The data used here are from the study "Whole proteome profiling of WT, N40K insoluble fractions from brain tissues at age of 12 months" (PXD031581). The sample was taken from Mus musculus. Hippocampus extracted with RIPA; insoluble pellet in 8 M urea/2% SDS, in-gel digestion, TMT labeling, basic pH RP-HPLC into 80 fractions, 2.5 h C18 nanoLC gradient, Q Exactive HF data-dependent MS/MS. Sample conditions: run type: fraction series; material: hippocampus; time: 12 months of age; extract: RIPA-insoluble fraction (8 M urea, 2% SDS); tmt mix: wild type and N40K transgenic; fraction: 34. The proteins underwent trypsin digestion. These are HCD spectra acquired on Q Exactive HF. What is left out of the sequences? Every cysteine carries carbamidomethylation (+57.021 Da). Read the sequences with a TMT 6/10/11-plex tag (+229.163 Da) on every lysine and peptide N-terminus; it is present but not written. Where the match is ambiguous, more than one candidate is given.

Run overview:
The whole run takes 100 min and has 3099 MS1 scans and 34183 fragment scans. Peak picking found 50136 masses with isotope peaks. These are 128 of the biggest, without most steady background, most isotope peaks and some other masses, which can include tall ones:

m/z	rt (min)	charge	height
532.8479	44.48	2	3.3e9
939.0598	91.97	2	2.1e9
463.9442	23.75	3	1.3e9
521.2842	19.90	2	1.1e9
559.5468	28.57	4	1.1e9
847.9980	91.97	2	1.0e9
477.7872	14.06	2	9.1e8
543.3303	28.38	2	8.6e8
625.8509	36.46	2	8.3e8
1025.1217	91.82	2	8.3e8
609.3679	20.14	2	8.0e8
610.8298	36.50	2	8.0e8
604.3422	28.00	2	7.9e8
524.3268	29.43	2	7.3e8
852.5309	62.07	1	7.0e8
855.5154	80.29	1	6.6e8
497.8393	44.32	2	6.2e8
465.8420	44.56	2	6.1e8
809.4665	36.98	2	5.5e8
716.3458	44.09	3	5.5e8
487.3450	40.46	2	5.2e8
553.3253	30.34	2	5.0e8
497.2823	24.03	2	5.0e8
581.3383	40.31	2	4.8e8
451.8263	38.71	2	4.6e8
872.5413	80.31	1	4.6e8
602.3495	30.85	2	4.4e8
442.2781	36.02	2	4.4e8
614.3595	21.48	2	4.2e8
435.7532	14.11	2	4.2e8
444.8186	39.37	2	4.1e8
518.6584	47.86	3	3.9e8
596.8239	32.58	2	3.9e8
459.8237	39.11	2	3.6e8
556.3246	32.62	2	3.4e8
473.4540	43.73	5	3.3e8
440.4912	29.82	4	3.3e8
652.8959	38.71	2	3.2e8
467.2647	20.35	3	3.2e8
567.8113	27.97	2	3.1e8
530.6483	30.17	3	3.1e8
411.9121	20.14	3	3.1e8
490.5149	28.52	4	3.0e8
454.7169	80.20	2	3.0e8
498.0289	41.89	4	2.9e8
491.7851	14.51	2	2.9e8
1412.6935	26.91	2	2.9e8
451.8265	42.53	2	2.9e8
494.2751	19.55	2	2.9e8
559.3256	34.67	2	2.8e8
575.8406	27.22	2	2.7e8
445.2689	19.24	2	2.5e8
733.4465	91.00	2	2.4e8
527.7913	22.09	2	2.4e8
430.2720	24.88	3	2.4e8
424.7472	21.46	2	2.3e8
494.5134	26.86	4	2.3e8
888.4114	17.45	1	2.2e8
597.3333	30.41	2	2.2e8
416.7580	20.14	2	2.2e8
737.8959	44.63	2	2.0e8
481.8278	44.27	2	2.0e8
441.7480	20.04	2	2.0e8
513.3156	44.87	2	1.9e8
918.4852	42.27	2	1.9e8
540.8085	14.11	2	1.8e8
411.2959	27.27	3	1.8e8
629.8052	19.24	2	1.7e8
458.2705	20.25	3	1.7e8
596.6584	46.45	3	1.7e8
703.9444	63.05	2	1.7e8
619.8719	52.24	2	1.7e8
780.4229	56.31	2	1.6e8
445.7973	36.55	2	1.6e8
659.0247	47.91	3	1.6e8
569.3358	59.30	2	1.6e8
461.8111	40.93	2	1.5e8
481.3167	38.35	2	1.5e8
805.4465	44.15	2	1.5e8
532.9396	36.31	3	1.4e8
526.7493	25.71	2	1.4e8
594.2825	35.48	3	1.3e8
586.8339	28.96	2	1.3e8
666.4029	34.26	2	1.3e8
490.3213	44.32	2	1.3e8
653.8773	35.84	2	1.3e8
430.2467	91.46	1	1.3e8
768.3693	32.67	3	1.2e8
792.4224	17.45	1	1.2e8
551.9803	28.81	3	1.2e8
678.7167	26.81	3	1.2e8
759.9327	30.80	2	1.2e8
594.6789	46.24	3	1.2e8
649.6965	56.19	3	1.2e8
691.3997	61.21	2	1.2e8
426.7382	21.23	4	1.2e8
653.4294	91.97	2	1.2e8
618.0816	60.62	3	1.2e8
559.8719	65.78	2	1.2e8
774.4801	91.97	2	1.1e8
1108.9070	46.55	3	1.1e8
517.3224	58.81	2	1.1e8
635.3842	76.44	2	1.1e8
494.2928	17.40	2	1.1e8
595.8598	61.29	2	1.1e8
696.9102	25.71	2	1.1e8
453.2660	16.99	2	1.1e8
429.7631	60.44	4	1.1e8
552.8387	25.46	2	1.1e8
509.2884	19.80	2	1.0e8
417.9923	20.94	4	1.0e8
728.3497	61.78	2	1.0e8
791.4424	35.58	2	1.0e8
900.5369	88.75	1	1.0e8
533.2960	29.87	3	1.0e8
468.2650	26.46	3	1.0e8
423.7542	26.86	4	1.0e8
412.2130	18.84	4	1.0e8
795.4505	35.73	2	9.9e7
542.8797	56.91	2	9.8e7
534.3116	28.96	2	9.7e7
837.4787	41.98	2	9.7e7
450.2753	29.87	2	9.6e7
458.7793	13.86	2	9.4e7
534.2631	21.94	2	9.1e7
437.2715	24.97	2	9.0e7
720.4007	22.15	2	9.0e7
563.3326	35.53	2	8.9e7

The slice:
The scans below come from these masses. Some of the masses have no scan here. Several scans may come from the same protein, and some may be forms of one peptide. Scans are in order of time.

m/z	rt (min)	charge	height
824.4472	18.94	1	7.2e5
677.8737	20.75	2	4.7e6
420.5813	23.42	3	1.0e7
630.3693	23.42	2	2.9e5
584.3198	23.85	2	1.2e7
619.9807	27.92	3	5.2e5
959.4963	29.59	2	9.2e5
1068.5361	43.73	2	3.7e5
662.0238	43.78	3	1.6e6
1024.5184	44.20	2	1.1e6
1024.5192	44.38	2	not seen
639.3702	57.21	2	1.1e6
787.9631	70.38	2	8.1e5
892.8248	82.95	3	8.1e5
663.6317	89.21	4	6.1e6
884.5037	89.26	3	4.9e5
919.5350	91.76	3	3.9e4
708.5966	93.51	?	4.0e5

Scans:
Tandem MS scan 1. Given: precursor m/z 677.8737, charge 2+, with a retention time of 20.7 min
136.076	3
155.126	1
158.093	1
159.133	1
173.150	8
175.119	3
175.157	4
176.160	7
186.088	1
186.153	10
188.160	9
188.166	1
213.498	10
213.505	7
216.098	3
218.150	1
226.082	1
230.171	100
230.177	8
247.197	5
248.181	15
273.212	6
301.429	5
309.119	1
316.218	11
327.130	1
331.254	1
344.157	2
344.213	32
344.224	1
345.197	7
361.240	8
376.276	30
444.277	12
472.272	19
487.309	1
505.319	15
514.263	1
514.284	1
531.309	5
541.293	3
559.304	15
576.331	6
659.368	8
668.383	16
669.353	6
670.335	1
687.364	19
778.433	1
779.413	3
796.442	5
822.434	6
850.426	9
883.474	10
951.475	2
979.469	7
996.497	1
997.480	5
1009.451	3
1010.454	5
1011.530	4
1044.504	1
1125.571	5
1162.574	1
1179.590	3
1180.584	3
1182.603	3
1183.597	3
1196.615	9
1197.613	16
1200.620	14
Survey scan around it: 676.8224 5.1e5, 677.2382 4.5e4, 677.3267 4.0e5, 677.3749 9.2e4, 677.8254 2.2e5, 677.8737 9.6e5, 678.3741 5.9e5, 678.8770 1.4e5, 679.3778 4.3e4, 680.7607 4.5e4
Best candidate: NQSQYEK (0.99)
Protein: Kinesin-like protein KIF21A (Kif21a, Q9QXL2)
Interpreted peaks:
y1 376.276
y2 505.319
y3 668.383
y4 796.442
y5 883.474
y6 1011.530
b1 344.213
b2 472.272
b3 559.304
b4 687.364
b5 850.426
b6 979.469
y2-H2O 487.309
y4-H2O 778.433
y4-NH3 779.413
b3-H2O 541.293
b4-NH3 670.335
a1 316.218
a2 444.277
a3 531.309
a4 659.368
a5 822.434
a6 951.475
p-NH3++ 669.353
int(QS) 216.098
int(QSQ) 344.157
imm Y 136.076
cleaved tag 230.171

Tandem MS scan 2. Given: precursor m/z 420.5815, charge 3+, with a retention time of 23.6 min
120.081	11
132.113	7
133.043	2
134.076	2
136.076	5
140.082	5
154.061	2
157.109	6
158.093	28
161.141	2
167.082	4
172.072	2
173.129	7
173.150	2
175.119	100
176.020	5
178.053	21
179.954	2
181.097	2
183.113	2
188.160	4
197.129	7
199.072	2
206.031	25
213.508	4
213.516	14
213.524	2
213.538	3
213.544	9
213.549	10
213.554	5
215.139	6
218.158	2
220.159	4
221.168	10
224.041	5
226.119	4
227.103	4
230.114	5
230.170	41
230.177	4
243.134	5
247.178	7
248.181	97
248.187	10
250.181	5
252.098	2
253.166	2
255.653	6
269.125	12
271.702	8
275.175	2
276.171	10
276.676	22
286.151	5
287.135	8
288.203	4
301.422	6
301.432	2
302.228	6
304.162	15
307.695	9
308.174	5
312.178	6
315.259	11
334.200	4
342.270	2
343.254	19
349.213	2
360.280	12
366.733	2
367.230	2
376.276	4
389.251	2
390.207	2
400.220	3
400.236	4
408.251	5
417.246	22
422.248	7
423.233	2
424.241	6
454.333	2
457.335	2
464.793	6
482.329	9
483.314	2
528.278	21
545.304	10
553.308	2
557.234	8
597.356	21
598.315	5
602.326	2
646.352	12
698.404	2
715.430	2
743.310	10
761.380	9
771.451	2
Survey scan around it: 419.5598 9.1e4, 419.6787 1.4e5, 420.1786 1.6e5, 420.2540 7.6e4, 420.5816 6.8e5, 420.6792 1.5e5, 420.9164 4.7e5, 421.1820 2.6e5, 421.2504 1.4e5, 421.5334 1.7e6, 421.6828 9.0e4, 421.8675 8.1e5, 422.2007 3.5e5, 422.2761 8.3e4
Best candidate: IRDTQLER (0.99)
Protein: Kinesin-like protein KIF21A (Kif21a, Q9QXL2) (or a close relative)
Interpreted peaks:
y1 175.119
y2 304.162
y3 417.246
y4 545.304
y5 646.352
y6 761.380
b1 343.254
b2++ 250.181
b3++ 307.695
b4 715.430
b5++ 422.248
y1-H2O 157.109
y1-NH3 158.093
y2-H2O 286.151
y2-NH3 287.135
y3-NH3 400.220
y4-NH3 528.278
b2-NH3 482.329
b3-NH3 597.356
b4-NH3 698.404
b4-H2O++ 349.213
a1 315.259
cleaved tag 230.170

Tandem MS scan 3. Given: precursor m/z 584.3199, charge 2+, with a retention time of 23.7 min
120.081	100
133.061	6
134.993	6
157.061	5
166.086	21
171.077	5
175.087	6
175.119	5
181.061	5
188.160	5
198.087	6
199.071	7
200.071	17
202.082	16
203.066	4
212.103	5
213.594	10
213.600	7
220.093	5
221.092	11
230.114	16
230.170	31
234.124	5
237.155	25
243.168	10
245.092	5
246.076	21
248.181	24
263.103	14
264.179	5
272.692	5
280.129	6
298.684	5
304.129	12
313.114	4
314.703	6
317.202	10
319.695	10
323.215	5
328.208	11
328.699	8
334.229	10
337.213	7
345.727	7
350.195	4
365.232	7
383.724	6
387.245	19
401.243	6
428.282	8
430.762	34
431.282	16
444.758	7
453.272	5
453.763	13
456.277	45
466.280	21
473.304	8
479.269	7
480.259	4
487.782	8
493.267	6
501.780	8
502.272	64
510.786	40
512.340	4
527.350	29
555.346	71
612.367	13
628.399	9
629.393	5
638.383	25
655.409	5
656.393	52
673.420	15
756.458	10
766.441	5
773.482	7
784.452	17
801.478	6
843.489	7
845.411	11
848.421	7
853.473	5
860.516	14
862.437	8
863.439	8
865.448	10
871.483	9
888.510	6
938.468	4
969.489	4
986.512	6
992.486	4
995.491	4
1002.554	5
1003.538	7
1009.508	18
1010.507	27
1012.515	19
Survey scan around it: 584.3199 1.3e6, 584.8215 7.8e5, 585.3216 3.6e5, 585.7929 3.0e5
Best candidate: SRVTQSNF (0.98)
Protein: Non-selective voltage-gated ion channel VDAC1 (Vdac1, Q60932)
Interpreted peaks:
y1 166.086
y2 280.129
b1 317.202
b2 473.304
b4 673.420
b4++ 337.213
b5 801.478
b5++ 401.243
b6 888.510
b6++ 444.758
b7 1002.554
b7++ 501.780
y2-NH3 263.103
b2-NH3 456.277
b3-NH3 555.346
b4-H2O 655.409
b4-NH3 656.393
b4-H2O++ 328.208
b4-NH3++ 328.699
b5-NH3 784.452
b6-NH3 871.483
b7-NH3++ 493.267
a5 773.482
a6 860.516
imm F 120.081
cleaved tag 230.170

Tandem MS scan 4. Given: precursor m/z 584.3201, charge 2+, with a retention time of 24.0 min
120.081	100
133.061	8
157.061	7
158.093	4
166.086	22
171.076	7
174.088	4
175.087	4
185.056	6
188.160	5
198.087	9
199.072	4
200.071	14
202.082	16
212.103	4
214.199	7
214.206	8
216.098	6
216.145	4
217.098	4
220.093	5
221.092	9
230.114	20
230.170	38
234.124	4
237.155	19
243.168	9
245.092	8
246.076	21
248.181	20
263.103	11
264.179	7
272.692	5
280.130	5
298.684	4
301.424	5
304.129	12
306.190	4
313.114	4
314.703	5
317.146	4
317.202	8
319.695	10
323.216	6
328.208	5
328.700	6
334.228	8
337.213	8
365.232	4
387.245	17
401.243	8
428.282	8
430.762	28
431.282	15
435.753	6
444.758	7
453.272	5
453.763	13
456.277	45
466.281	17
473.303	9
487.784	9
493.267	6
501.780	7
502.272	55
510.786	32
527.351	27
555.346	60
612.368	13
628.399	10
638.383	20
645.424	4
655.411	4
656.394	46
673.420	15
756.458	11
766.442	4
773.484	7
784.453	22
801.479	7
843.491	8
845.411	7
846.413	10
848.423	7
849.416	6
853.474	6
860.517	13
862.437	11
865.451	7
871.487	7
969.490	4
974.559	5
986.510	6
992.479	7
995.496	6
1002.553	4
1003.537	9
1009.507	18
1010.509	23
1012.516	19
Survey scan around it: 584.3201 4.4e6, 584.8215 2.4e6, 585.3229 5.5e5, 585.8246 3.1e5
Same precursor as scan 3 and at about the same time. Recurring here: that scan's b4++, b5, b5++, b6++, b7, b7++, y1 and y2.
Best candidate: SRVTQSNF (0.98)
Protein: Non-selective voltage-gated ion channel VDAC1 (Vdac1, Q60932)
Interpreted peaks:
y1 166.086
y2 280.130
b1 317.202
b2 473.303
b4 673.420
b4++ 337.213
b5 801.479
b5++ 401.243
b6++ 444.758
b7 1002.553
b7++ 501.780
y2-NH3 263.103
b2-NH3 456.277
b3-NH3 555.346
b4-H2O 655.411
b4-NH3 656.394
b4-H2O++ 328.208
b4-NH3++ 328.700
b5-NH3 784.453
b6-NH3 871.487
b6-H2O++ 435.753
b7-NH3++ 493.267
a4 645.424
a5 773.484
a7 974.559
int(TQS) 317.146
imm F 120.081
cleaved tag 230.170

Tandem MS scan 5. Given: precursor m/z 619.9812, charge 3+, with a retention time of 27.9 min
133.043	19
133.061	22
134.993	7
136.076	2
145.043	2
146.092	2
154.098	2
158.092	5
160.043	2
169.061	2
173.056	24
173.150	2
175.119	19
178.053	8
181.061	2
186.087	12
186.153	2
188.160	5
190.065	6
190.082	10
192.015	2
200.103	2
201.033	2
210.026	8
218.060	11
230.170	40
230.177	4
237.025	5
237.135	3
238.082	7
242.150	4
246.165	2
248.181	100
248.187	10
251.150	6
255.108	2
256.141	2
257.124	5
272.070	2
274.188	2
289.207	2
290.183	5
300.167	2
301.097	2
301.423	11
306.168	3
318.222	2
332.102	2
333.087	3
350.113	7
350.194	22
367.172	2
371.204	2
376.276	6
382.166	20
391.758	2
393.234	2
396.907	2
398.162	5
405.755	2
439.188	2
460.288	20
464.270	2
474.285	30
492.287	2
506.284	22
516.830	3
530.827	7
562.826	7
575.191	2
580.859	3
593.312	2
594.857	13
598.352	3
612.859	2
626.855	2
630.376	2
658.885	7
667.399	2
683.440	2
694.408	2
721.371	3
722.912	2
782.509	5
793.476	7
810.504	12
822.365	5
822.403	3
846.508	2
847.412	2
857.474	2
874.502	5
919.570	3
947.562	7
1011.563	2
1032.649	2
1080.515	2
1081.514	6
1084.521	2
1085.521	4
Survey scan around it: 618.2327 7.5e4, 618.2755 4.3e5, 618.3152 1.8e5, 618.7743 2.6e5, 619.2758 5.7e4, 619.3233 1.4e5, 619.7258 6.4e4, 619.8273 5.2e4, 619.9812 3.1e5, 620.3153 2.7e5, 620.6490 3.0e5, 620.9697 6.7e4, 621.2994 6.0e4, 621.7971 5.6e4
Best candidate: M(ox)REIVHIQAGQCGN (0.50); alternatively M(ox)REIVHLQAGQCGN (0.50)
Protein: Tubulin beta-4A chain (Tubb4a, Q9D6F9) (or a close relative)
Interpreted peaks (top candidate):
y1 133.061
y2 190.082
y3 350.113
b5 874.502
b6 1011.563
b6++ 506.284
b7++ 562.826
b8++ 626.855
y2-NH3 173.056
y3-H2O 332.102
y3-NH3 333.087
b3-CH4SO 598.352
b5-CH4SO 810.504
b5-NH3 857.474
b6-CH4SO 947.562
a5 846.508
imm C(cam) 133.043
cleaved tag 230.170

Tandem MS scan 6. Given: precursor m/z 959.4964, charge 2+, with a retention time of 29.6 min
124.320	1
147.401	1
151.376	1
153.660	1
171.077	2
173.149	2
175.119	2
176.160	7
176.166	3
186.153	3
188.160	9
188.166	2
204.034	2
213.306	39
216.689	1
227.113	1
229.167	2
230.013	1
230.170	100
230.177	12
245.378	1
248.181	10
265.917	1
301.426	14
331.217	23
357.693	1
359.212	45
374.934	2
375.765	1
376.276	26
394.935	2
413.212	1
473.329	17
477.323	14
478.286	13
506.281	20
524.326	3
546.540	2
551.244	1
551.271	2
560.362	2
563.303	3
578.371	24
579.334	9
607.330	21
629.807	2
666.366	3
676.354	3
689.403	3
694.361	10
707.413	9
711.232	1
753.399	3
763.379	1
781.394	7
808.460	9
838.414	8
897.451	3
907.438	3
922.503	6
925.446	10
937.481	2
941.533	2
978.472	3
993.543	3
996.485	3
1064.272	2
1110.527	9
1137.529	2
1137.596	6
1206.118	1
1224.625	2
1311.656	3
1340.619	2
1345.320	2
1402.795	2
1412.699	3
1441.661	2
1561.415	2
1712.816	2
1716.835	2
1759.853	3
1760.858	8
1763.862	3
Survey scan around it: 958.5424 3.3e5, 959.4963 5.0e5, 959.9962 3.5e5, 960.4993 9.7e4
Best candidate: EFTSSGSANTETTK (0.99)
Protein: Non-selective voltage-gated ion channel VDAC1 (Vdac1, Q60932)
Interpreted peaks:
y1 376.276
y2 477.323
y3 578.371
y4 707.413
y5 808.460
y6 922.503
y7 993.543
y9 1137.596
y10 1224.625
y11 1311.656
y12 1412.699
b1 359.212
b2 506.281
b3 607.330
b4 694.361
b5 781.394
b6 838.414
b7 925.446
b8 996.485
b9 1110.527
b11 1340.619
b12 1441.661
y3-H2O 560.362
y4-H2O 689.403
b4-H2O 676.354
b5-H2O 763.379
b7-H2O 907.438
b8-H2O 978.472
a1 331.217
a2 478.286
a3 579.334
a4 666.366
a5 753.399
a7 897.451
cleaved tag 230.170

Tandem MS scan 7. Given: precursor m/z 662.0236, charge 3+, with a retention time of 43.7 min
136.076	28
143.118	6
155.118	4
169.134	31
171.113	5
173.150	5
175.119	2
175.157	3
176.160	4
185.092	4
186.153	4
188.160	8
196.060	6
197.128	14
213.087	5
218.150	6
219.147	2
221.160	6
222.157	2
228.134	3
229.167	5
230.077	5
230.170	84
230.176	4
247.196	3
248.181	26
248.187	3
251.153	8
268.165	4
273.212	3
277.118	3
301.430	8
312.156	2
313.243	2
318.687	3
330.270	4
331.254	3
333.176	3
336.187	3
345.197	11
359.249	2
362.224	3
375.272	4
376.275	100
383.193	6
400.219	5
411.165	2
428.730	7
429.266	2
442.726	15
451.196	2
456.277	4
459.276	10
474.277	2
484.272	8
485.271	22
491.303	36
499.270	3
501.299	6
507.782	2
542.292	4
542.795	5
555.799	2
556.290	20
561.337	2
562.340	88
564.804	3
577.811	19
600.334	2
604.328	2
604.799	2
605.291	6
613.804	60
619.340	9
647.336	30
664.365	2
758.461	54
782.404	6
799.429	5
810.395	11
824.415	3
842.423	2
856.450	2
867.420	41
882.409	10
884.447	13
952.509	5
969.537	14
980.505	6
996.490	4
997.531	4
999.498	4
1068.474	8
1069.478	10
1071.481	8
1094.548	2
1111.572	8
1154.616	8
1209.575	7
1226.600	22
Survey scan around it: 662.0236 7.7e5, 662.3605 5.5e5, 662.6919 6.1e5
Best candidate: DRYYGINDPVADK (0.99)
Protein: Pre-mRNA-splicing factor RBM22 (Rbm22, Q8BHS3)
Interpreted peaks:
y1 376.275
y2 491.303
y3 562.340
y5 758.461
b1 345.197
b2 501.299
b2++ 251.153
b3 664.365
b5 884.447
b5++ 442.726
b6 997.531
b6++ 499.270
b7 1111.572
b7++ 556.290
b8 1226.600
b8++ 613.804
y1-NH3 359.249
y2-NH3 474.277
y6-NH3++ 428.730
y8-NH3++ 542.292
b2-NH3 484.272
b3-NH3 647.336
b4-NH3 810.395
b5-NH3 867.420
b6-NH3 980.505
b7-NH3 1094.548
b8-NH3 1209.575
b8-H2O++ 604.799
b8-NH3++ 605.291
a5 856.450
a6 969.537
int(GI-CO) 143.118
int(PV-CO) 169.134
int(GI) 171.113
int(DP-CO) 185.092
int(PV) 197.128
int(DP) 213.087
int(IN) 228.134
int(ND) 230.077
int(PVA) 268.165
int(DPV) 312.156
int(DPVA) 383.193
imm Y 136.076
cleaved tag 230.170
y8-NH3++ iso1 542.795

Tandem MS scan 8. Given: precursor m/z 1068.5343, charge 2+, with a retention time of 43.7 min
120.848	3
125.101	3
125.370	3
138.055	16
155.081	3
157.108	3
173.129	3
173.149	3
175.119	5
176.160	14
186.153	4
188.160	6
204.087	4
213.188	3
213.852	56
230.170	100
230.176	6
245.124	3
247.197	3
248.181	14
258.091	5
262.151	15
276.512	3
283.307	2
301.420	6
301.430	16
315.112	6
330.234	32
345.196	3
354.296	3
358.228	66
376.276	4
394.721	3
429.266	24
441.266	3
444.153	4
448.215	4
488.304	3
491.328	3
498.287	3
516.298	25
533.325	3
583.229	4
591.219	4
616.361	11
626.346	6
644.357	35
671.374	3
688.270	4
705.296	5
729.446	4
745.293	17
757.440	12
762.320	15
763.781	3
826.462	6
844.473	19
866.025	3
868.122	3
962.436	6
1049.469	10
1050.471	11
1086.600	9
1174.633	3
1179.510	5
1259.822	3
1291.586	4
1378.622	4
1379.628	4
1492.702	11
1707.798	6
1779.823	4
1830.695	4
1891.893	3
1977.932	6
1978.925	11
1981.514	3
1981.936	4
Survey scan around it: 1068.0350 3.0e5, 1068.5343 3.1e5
Best candidate: QASQLSLESTVGPCGERS via the M+1 peak (0.99)
Protein: Regulating synaptic membrane exocytosis protein 4 (Rims4, P60191)
Interpreted peaks:
y2 262.151
y4 448.215
y6 705.296
y7 762.320
y9 962.436
y10 1049.469
y12 1291.586
y13 1378.622
b1 358.228
b2 429.266
b3 516.298
b4 644.357
b5 757.440
b6 844.473
b8 1086.600
y2-NH3 245.124
y5-NH3 591.219
y6-NH3 688.270
y7-NH3 745.293
b3-H2O 498.287
b4-H2O 626.346
b6-H2O 826.462
a1 330.234
a3 488.304
a4 616.361
a5 729.446
int(GP) 155.081
int(PC) 258.091
int(GPC) 315.112
int(PCGE) 444.153
cleaved tag 230.170
y10 iso1 1050.471
y13 iso1 1379.628

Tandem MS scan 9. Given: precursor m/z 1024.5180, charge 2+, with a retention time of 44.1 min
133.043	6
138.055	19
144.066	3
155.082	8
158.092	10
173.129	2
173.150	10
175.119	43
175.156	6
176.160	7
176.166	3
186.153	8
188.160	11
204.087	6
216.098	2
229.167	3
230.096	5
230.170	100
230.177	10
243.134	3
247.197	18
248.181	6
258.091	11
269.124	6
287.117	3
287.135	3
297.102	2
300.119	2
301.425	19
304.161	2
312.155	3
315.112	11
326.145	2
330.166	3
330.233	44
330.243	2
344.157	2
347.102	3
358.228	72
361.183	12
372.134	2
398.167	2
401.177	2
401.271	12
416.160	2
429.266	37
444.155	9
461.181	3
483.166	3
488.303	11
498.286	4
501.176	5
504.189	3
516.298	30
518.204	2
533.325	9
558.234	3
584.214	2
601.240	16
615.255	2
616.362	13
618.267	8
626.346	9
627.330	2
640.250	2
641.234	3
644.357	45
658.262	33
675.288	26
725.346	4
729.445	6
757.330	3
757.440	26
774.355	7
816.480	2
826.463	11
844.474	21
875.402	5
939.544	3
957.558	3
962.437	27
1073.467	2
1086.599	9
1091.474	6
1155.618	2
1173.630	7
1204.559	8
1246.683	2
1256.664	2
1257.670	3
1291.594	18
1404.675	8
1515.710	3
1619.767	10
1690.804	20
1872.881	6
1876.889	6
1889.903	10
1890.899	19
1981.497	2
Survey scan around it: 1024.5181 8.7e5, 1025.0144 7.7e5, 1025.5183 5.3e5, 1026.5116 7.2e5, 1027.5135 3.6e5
Best candidate: QASQLSLESTVGPCGER (0.99)
Protein: Regulating synaptic membrane exocytosis protein 4 (Rims4, P60191)
Interpreted peaks:
y1 175.119
y2 304.161
y3 361.183
y5 618.267
y6 675.288
y7 774.355
y8 875.402
y9 962.437
y10 1091.474
y11 1204.559
y12 1291.594
y13 1404.675
y15 1619.767
y16 1690.804
b1 358.228
b2 429.266
b3 516.298
b4 644.357
b5 757.440
b6 844.474
b7 957.558
b8 1086.599
b9 1173.630
y1-NH3 158.092
y2-NH3 287.135
y3-NH3 344.157
y4-NH3 504.189
y5-NH3 601.240
y6-NH3 658.262
y7-NH3 757.330
y10-H2O 1073.467
y14-NH3 1515.710
b3-H2O 498.286
b4-H2O 626.346
b4-NH3 627.330
b6-H2O 826.463
b7-H2O 939.544
b9-H2O 1155.618
b10-H2O 1256.664
a1 330.233
a2 401.271
a3 488.303
a4 616.362
a5 729.445
a6 816.480
int(GP) 155.082
int(SQ) 216.098
int(PC-CO) 230.096
int(LE) 243.134
int(PC) 258.091
int(SLE-H2O) 312.155
int(GPC) 315.112
int(SLE) 330.166
int(CGE) 347.102
int(GPCG) 372.134
int(PCGE) 444.155
imm C(cam) 133.043
cleaved tag 230.170
b10-H2O iso1 1257.670

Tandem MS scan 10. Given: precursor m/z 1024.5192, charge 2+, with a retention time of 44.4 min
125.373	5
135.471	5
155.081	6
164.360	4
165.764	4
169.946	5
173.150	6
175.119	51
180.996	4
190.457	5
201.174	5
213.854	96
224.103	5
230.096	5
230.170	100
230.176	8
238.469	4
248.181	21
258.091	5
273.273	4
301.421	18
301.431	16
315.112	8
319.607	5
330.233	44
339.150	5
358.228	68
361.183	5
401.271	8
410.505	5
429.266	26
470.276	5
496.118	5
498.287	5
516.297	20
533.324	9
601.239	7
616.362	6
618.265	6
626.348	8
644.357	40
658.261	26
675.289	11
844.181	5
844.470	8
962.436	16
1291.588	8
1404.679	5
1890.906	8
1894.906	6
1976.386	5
The same precursor as scan 9 and at about the same time. Shared peaks include scan 9's b6, y1, y3, y5, y6, y9, y12 and y13.
Best candidate: QASQLSLESTVGPCGER (0.99)
Protein: Regulating synaptic membrane exocytosis protein 4 (Rims4, P60191)
Interpreted peaks:
y1 175.119
y3 361.183
y5 618.265
y6 675.289
y9 962.436
y12 1291.588
y13 1404.679
b1 358.228
b2 429.266
b3 516.297
b4 644.357
b6 844.470
y5-NH3 601.239
y6-NH3 658.261
b3-H2O 498.287
b4-H2O 626.348
a1 330.233
a2 401.271
a4 616.362
int(GP) 155.081
int(PC-CO) 230.096
int(PC) 258.091
int(GPC) 315.112
cleaved tag 230.170

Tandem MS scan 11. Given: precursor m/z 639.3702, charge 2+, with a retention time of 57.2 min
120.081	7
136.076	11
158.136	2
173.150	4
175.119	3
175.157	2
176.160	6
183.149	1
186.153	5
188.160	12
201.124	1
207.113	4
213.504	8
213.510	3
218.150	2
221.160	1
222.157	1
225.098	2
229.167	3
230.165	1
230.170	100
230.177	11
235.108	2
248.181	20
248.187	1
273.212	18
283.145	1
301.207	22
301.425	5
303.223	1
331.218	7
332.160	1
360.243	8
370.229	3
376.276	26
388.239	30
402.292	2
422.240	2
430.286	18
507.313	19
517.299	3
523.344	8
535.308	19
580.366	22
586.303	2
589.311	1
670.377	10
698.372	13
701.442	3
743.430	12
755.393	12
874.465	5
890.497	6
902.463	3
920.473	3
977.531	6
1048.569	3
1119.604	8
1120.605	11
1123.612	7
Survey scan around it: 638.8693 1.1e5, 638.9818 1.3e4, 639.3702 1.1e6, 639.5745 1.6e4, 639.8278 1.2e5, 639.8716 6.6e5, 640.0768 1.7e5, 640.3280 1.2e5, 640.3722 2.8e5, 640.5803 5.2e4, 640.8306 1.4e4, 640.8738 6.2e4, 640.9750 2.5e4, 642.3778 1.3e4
Best candidate: ASFYGFK (0.99)
Protein: E3 ubiquitin-protein ligase MYCBP2 (Mycbp2, Q7TPH6)
Interpreted peaks:
y1 376.276
y2 523.344
y3 580.366
y4 743.430
y5 890.497
y6 977.531
b1 301.207
b2 388.239
b3 535.308
b4 698.372
b5 755.393
b6 902.463
b2-H2O 370.229
b3-H2O 517.299
a1 273.212
a2 360.243
a3 507.313
a4 670.377
a6 874.465
int(SF-CO) 207.113
int(SF) 235.108
imm F 120.081
imm Y 136.076
cleaved tag 230.170

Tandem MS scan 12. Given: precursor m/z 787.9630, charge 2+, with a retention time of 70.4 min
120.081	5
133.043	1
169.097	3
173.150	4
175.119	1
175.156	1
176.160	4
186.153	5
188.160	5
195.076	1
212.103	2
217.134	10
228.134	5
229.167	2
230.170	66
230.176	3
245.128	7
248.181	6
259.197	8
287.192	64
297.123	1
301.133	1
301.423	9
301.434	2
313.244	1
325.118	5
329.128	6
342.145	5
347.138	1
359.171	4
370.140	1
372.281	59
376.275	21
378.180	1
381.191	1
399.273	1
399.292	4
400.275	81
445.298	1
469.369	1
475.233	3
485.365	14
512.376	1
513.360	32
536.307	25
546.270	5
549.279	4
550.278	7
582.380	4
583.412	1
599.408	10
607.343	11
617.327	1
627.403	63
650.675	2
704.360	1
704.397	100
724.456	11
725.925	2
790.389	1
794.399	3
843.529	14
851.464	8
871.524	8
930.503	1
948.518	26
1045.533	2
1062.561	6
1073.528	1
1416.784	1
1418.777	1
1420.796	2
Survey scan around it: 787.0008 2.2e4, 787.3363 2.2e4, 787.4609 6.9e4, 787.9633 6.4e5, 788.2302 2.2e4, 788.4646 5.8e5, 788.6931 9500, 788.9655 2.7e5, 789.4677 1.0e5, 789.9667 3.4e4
Best candidate: GIINPFPACK (0.99)
Protein: Kinesin-like protein KIF21A (Kif21a, Q9QXL2)
Interpreted peaks:
y1 376.275
y2 536.307
y3 607.343
y4 704.397
y5 851.464
y6 948.518
y7 1062.561
b1 287.192
b2 400.275
b3 513.360
b4 627.403
b5 724.456
b6 871.524
y7-NH3 1045.533
a1 259.197
a2 372.281
a3 485.365
a4 599.408
a6 843.529
int(PA) 169.097
int(NP) 212.103
int(PF-CO) 217.134
int(IN) 228.134
int(PF) 245.128
int(PAC) 329.128
int(NPF) 359.171
imm F 120.081
imm C(cam) 133.043
cleaved tag 230.170

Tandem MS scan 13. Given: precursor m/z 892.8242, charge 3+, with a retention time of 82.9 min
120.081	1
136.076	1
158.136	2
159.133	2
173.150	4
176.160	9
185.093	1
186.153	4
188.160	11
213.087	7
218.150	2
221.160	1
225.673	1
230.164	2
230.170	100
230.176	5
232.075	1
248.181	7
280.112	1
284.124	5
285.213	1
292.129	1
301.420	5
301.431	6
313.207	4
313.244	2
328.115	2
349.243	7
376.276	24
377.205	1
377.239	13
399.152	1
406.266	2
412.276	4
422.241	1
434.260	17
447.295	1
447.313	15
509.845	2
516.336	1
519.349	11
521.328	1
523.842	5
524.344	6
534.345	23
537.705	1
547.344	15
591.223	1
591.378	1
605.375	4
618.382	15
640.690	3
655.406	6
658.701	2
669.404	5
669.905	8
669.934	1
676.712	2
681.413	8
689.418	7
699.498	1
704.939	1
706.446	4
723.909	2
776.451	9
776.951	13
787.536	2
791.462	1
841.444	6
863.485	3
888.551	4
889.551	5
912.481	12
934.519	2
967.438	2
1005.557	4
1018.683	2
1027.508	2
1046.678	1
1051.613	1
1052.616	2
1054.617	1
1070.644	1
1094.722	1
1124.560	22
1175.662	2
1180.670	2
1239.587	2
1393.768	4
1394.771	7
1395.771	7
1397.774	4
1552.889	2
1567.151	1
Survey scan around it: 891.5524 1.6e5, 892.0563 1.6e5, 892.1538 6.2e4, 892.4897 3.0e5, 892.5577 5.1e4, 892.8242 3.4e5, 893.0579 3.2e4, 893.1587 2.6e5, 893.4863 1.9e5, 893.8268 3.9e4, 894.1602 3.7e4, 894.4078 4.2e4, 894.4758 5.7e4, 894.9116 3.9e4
Best candidate: FGIAAKYQVDPDACFSAK via the M+1 peak (0.99)
Protein: Non-selective voltage-gated ion channel VDAC1 (Vdac1, Q60932)
Interpreted peaks:
y1 376.276
y2 447.313
y3 534.345
y4 681.413
y5 841.444
y6 912.481
y7 1027.508
y8 1124.560
y9 1239.587
b1 377.239
b2 434.260
b3 547.344
b4 618.382
b5 689.418
b6 1046.678
b6++ 523.842
b7++ 605.375
b8++ 669.404
b10++ 776.451
y3-H2O 516.336
a1 349.243
a2 406.266
a3 519.349
a6 1018.683
int(DP-CO) 185.093
int(DP) 213.087
int(AC) 232.075
int(PDA) 284.124
int(YQ) 292.129
int(DPD) 328.115
int(DPDA) 399.152
int(KY) 521.328
int(PDACF) 591.223
imm F 120.081
imm Y 136.076
cleaved tag 230.170
b6++ iso1 524.344
b8++ iso1 669.905
b10++ iso1 776.951

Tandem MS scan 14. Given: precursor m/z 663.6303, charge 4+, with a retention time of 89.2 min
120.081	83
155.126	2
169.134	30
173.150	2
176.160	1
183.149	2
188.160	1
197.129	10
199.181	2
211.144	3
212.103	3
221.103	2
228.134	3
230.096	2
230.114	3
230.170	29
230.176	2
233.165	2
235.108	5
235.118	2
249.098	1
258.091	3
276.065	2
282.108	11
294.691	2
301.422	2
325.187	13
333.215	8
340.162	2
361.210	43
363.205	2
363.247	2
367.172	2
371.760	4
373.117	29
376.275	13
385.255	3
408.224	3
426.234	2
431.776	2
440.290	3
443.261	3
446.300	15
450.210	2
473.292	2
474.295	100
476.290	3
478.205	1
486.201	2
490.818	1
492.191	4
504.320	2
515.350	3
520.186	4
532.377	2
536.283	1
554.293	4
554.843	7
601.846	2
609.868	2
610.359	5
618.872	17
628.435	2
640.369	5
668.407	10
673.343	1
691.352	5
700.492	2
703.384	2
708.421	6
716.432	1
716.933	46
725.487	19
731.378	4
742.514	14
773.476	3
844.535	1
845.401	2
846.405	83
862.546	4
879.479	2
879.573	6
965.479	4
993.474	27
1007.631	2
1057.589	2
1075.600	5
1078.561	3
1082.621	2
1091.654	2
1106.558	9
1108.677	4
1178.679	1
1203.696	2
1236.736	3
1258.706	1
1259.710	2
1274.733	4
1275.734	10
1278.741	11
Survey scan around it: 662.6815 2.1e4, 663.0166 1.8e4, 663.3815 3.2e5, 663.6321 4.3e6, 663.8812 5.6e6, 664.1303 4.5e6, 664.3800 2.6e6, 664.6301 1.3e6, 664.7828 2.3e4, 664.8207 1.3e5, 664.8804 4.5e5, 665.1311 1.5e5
Best candidate: MIPCDFLIPVQTQHPIRK (0.99)
Protein: Glucose-6-phosphate isomerase (Gpi, P06745)
Interpreted peaks:
y1 376.275
y2 532.377
y4 742.514
y4++ 371.760
y5 879.573
y5++ 440.290
y6 1007.631
y6++ 504.320
y7 1108.677
y7++ 554.843
y8 1236.736
y8++ 618.872
y9++ 668.407
y10++ 716.933
y11++ 773.476
b1 361.210
b2 474.295
b4 731.378
b5 846.405
b6 993.474
b7 1106.558
y2-NH3 515.350
y3-NH3 628.435
y4-NH3 725.487
y4-NH3++ 363.247
y5-NH3 862.546
y5-NH3++ 431.776
y7-NH3 1091.654
y8-H2O++ 609.868
y8-NH3++ 610.359
y10-NH3++ 708.421
a1 333.215
a2 446.300
a4 703.384
a6 965.479
a7 1078.561
int(PV-CO) 169.134
int(IP-CO) 183.149
int(PV) 197.129
int(IP) 211.144
int(QT-H2O) 212.103
int(VQ) 228.134
int(PC-CO) 230.096
int(QT) 230.114
int(HP) 235.118
int(PC) 258.091
int(CD) 276.065
int(PVQ) 325.187
int(TQH) 367.172
int(PCD) 373.117
int(PVQT) 426.234
int(IPCD) 486.201
int(PCDF) 520.186
int(PVQTQ) 554.293
int(PVQTQH) 691.352
imm F 120.081
cleaved tag 230.170

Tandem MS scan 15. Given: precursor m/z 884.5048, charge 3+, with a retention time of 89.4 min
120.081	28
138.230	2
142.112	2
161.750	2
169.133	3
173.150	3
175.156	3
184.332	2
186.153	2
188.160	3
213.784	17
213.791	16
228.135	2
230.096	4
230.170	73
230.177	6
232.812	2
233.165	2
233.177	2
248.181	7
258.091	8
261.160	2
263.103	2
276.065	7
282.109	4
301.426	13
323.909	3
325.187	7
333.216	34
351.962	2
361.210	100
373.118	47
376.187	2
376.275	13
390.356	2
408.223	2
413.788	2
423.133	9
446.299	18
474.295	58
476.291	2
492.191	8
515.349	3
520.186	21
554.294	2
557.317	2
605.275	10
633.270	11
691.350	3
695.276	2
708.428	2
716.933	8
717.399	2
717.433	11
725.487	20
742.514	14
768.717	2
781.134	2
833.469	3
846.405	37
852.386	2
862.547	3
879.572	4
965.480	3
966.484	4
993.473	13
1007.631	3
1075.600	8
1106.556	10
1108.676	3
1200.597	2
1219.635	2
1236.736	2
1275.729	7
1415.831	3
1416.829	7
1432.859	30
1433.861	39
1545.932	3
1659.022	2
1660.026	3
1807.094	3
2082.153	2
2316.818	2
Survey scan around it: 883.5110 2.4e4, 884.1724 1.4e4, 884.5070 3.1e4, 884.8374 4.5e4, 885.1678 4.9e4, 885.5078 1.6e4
The same neutral mass as scan 14, in a different charge state and at about the same time. The peaks in common include that scan's b7, y1, y4, y5, y6, y7, y8 and y10++.
Best candidate: MIPCDFLIPVQTQHPIRK (0.99)
Protein: Glucose-6-phosphate isomerase (Gpi, P06745)
Interpreted peaks:
y1 376.275
y4 742.514
y5 879.572
y6 1007.631
y7 1108.676
y8 1236.736
y10 1432.859
y10++ 716.933
y11 1545.932
y12 1659.022
b1 361.210
b2 474.295
b5 846.405
b6 993.473
b7 1106.556
b8 1219.635
y2-NH3 515.349
y4-NH3 725.487
y5-NH3 862.547
y10-NH3 1415.831
a1 333.216
a2 446.299
a6 965.480
int(VQ) 228.135
int(PC-CO) 230.096
int(FL-CO) 233.165
int(PC) 258.091
int(FL) 261.160
int(DF) 263.103
int(CD) 276.065
int(PVQ) 325.187
int(PCD) 373.118
int(DFL) 376.187
int(CDF) 423.133
int(PCDF) 520.186
int(PVQTQ) 554.294
int(PCDFL) 633.270
int(PVQTQH) 691.350
imm F 120.081
cleaved tag 230.170
y10++ iso1 717.433
a6 iso1 966.484
y10 iso1 1433.861
y12 iso1 1660.026

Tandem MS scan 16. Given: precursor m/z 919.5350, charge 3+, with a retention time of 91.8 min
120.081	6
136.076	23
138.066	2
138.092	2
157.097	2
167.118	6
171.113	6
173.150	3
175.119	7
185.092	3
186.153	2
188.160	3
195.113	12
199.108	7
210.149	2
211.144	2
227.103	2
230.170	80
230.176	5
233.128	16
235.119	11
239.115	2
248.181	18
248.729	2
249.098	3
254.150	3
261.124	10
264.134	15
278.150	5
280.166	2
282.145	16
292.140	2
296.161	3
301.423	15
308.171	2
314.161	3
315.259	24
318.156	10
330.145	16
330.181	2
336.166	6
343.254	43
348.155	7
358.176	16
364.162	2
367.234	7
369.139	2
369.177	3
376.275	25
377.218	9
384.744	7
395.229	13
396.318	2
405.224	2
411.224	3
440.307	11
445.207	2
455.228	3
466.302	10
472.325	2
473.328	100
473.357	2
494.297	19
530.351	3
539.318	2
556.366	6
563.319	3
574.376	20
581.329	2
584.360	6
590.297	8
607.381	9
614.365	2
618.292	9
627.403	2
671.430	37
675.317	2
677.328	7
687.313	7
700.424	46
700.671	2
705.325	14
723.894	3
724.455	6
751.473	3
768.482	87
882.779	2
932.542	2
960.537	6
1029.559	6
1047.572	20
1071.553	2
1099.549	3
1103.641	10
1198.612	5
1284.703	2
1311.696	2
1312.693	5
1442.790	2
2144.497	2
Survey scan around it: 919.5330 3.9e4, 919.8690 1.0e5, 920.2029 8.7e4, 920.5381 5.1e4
Best candidate: LPPYPYSPPSLVIPTHPPTPK (0.99)
Protein: CREB-regulated transcription coactivator 2 (Crtc2, Q3U182)
Interpreted peaks:
y1 376.275
y2 473.328
y3 574.376
y4 671.430
y5 768.482
y5++ 384.744
y8 1103.641
b1 343.254
b2 440.307
b4 700.424
b6 960.537
b7 1047.572
y3-H2O 556.366
b7-H2O 1029.559
a1 315.259
a6 932.542
int(SP-CO) 157.097
int(PP-CO) 167.118
int(PT-CO) 171.113
int(SP) 185.092
int(PP) 195.113
int(PT) 199.108
int(IP) 211.144
int(PY-CO) 233.128
int(HP) 235.119
int(TH) 239.115
int(PY) 261.124
int(SPP-H2O) 264.134
int(PPT-H2O) 278.150
int(SPP) 282.145
int(PPT) 296.161
int(PTH-H2O) 318.156
int(PYS-H2O) 330.145
int(PTH) 336.166
int(PYS) 348.155
int(PPY) 358.176
int(SPPS) 369.177
int(PPSL) 395.229
int(PYSP) 445.207
int(PPYP) 455.228
int(PPSLV) 494.297
int(PPSLVI) 607.381
int(PPYPY) 618.292
int(PPYPYS) 705.325
imm Y 136.076
cleaved tag 230.170

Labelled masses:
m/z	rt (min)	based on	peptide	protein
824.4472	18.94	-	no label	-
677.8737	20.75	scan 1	NQSQYEK	Kif21a
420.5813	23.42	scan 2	IRDTQLER	Kif21a (or a close relative)
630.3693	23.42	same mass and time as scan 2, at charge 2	IRDTQLER	Kif21a (or a close relative)
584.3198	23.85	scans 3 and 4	SRVTQSNF	Vdac1
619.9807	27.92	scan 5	M(ox)REIVHIQAGQCGN (I or L uncertain)	Tubb4a (or a close relative)
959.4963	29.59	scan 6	EFTSSGSANTETTK	Vdac1
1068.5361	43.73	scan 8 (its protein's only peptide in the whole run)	QASQLSLESTVGPCGERS via the M+1 peak	Rims4 (rests on one peptide)
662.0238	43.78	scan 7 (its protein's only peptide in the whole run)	DRYYGINDPVADK	Rbm22 (rests on one peptide)
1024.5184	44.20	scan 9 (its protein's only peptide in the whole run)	QASQLSLESTVGPCGER	Rims4 (rests on one peptide)
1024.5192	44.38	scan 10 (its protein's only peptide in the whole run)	QASQLSLESTVGPCGER	Rims4 (rests on one peptide)
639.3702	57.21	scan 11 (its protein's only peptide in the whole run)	ASFYGFK	Mycbp2 (rests on one peptide)
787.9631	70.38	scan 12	GIINPFPACK	Kif21a
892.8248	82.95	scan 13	FGIAAKYQVDPDACFSAK via the M+1 peak	Vdac1
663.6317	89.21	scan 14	MIPCDFLIPVQTQHPIRK	Gpi
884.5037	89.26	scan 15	MIPCDFLIPVQTQHPIRK	Gpi
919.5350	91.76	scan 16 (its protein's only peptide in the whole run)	LPPYPYSPPSLVIPTHPPTPK	Crtc2 (rests on one peptide)
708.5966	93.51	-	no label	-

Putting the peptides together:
- Scans 1, 2 and 12: 3 peptides of Kinesin-like protein KIF21A (Kif21a, Q9QXL2). These scans cover residues 691-698, 750-756 and 1319-1328 of its 1672 residues. 1 of the peptides could also come from a close relative.
- Scans 3, 4, 6 and 13: 3 peptides of Non-selective voltage-gated ion channel VDAC1 (Vdac1, Q60932). These scans cover residues 53-66, 175-182 and 232-249 of its 296 residues.
- Scans 8, 9 and 10: 2 peptides of Regulating synaptic membrane exocytosis protein 4 (Rims4, P60191). These scans cover residues 252-269 of its 269 residues.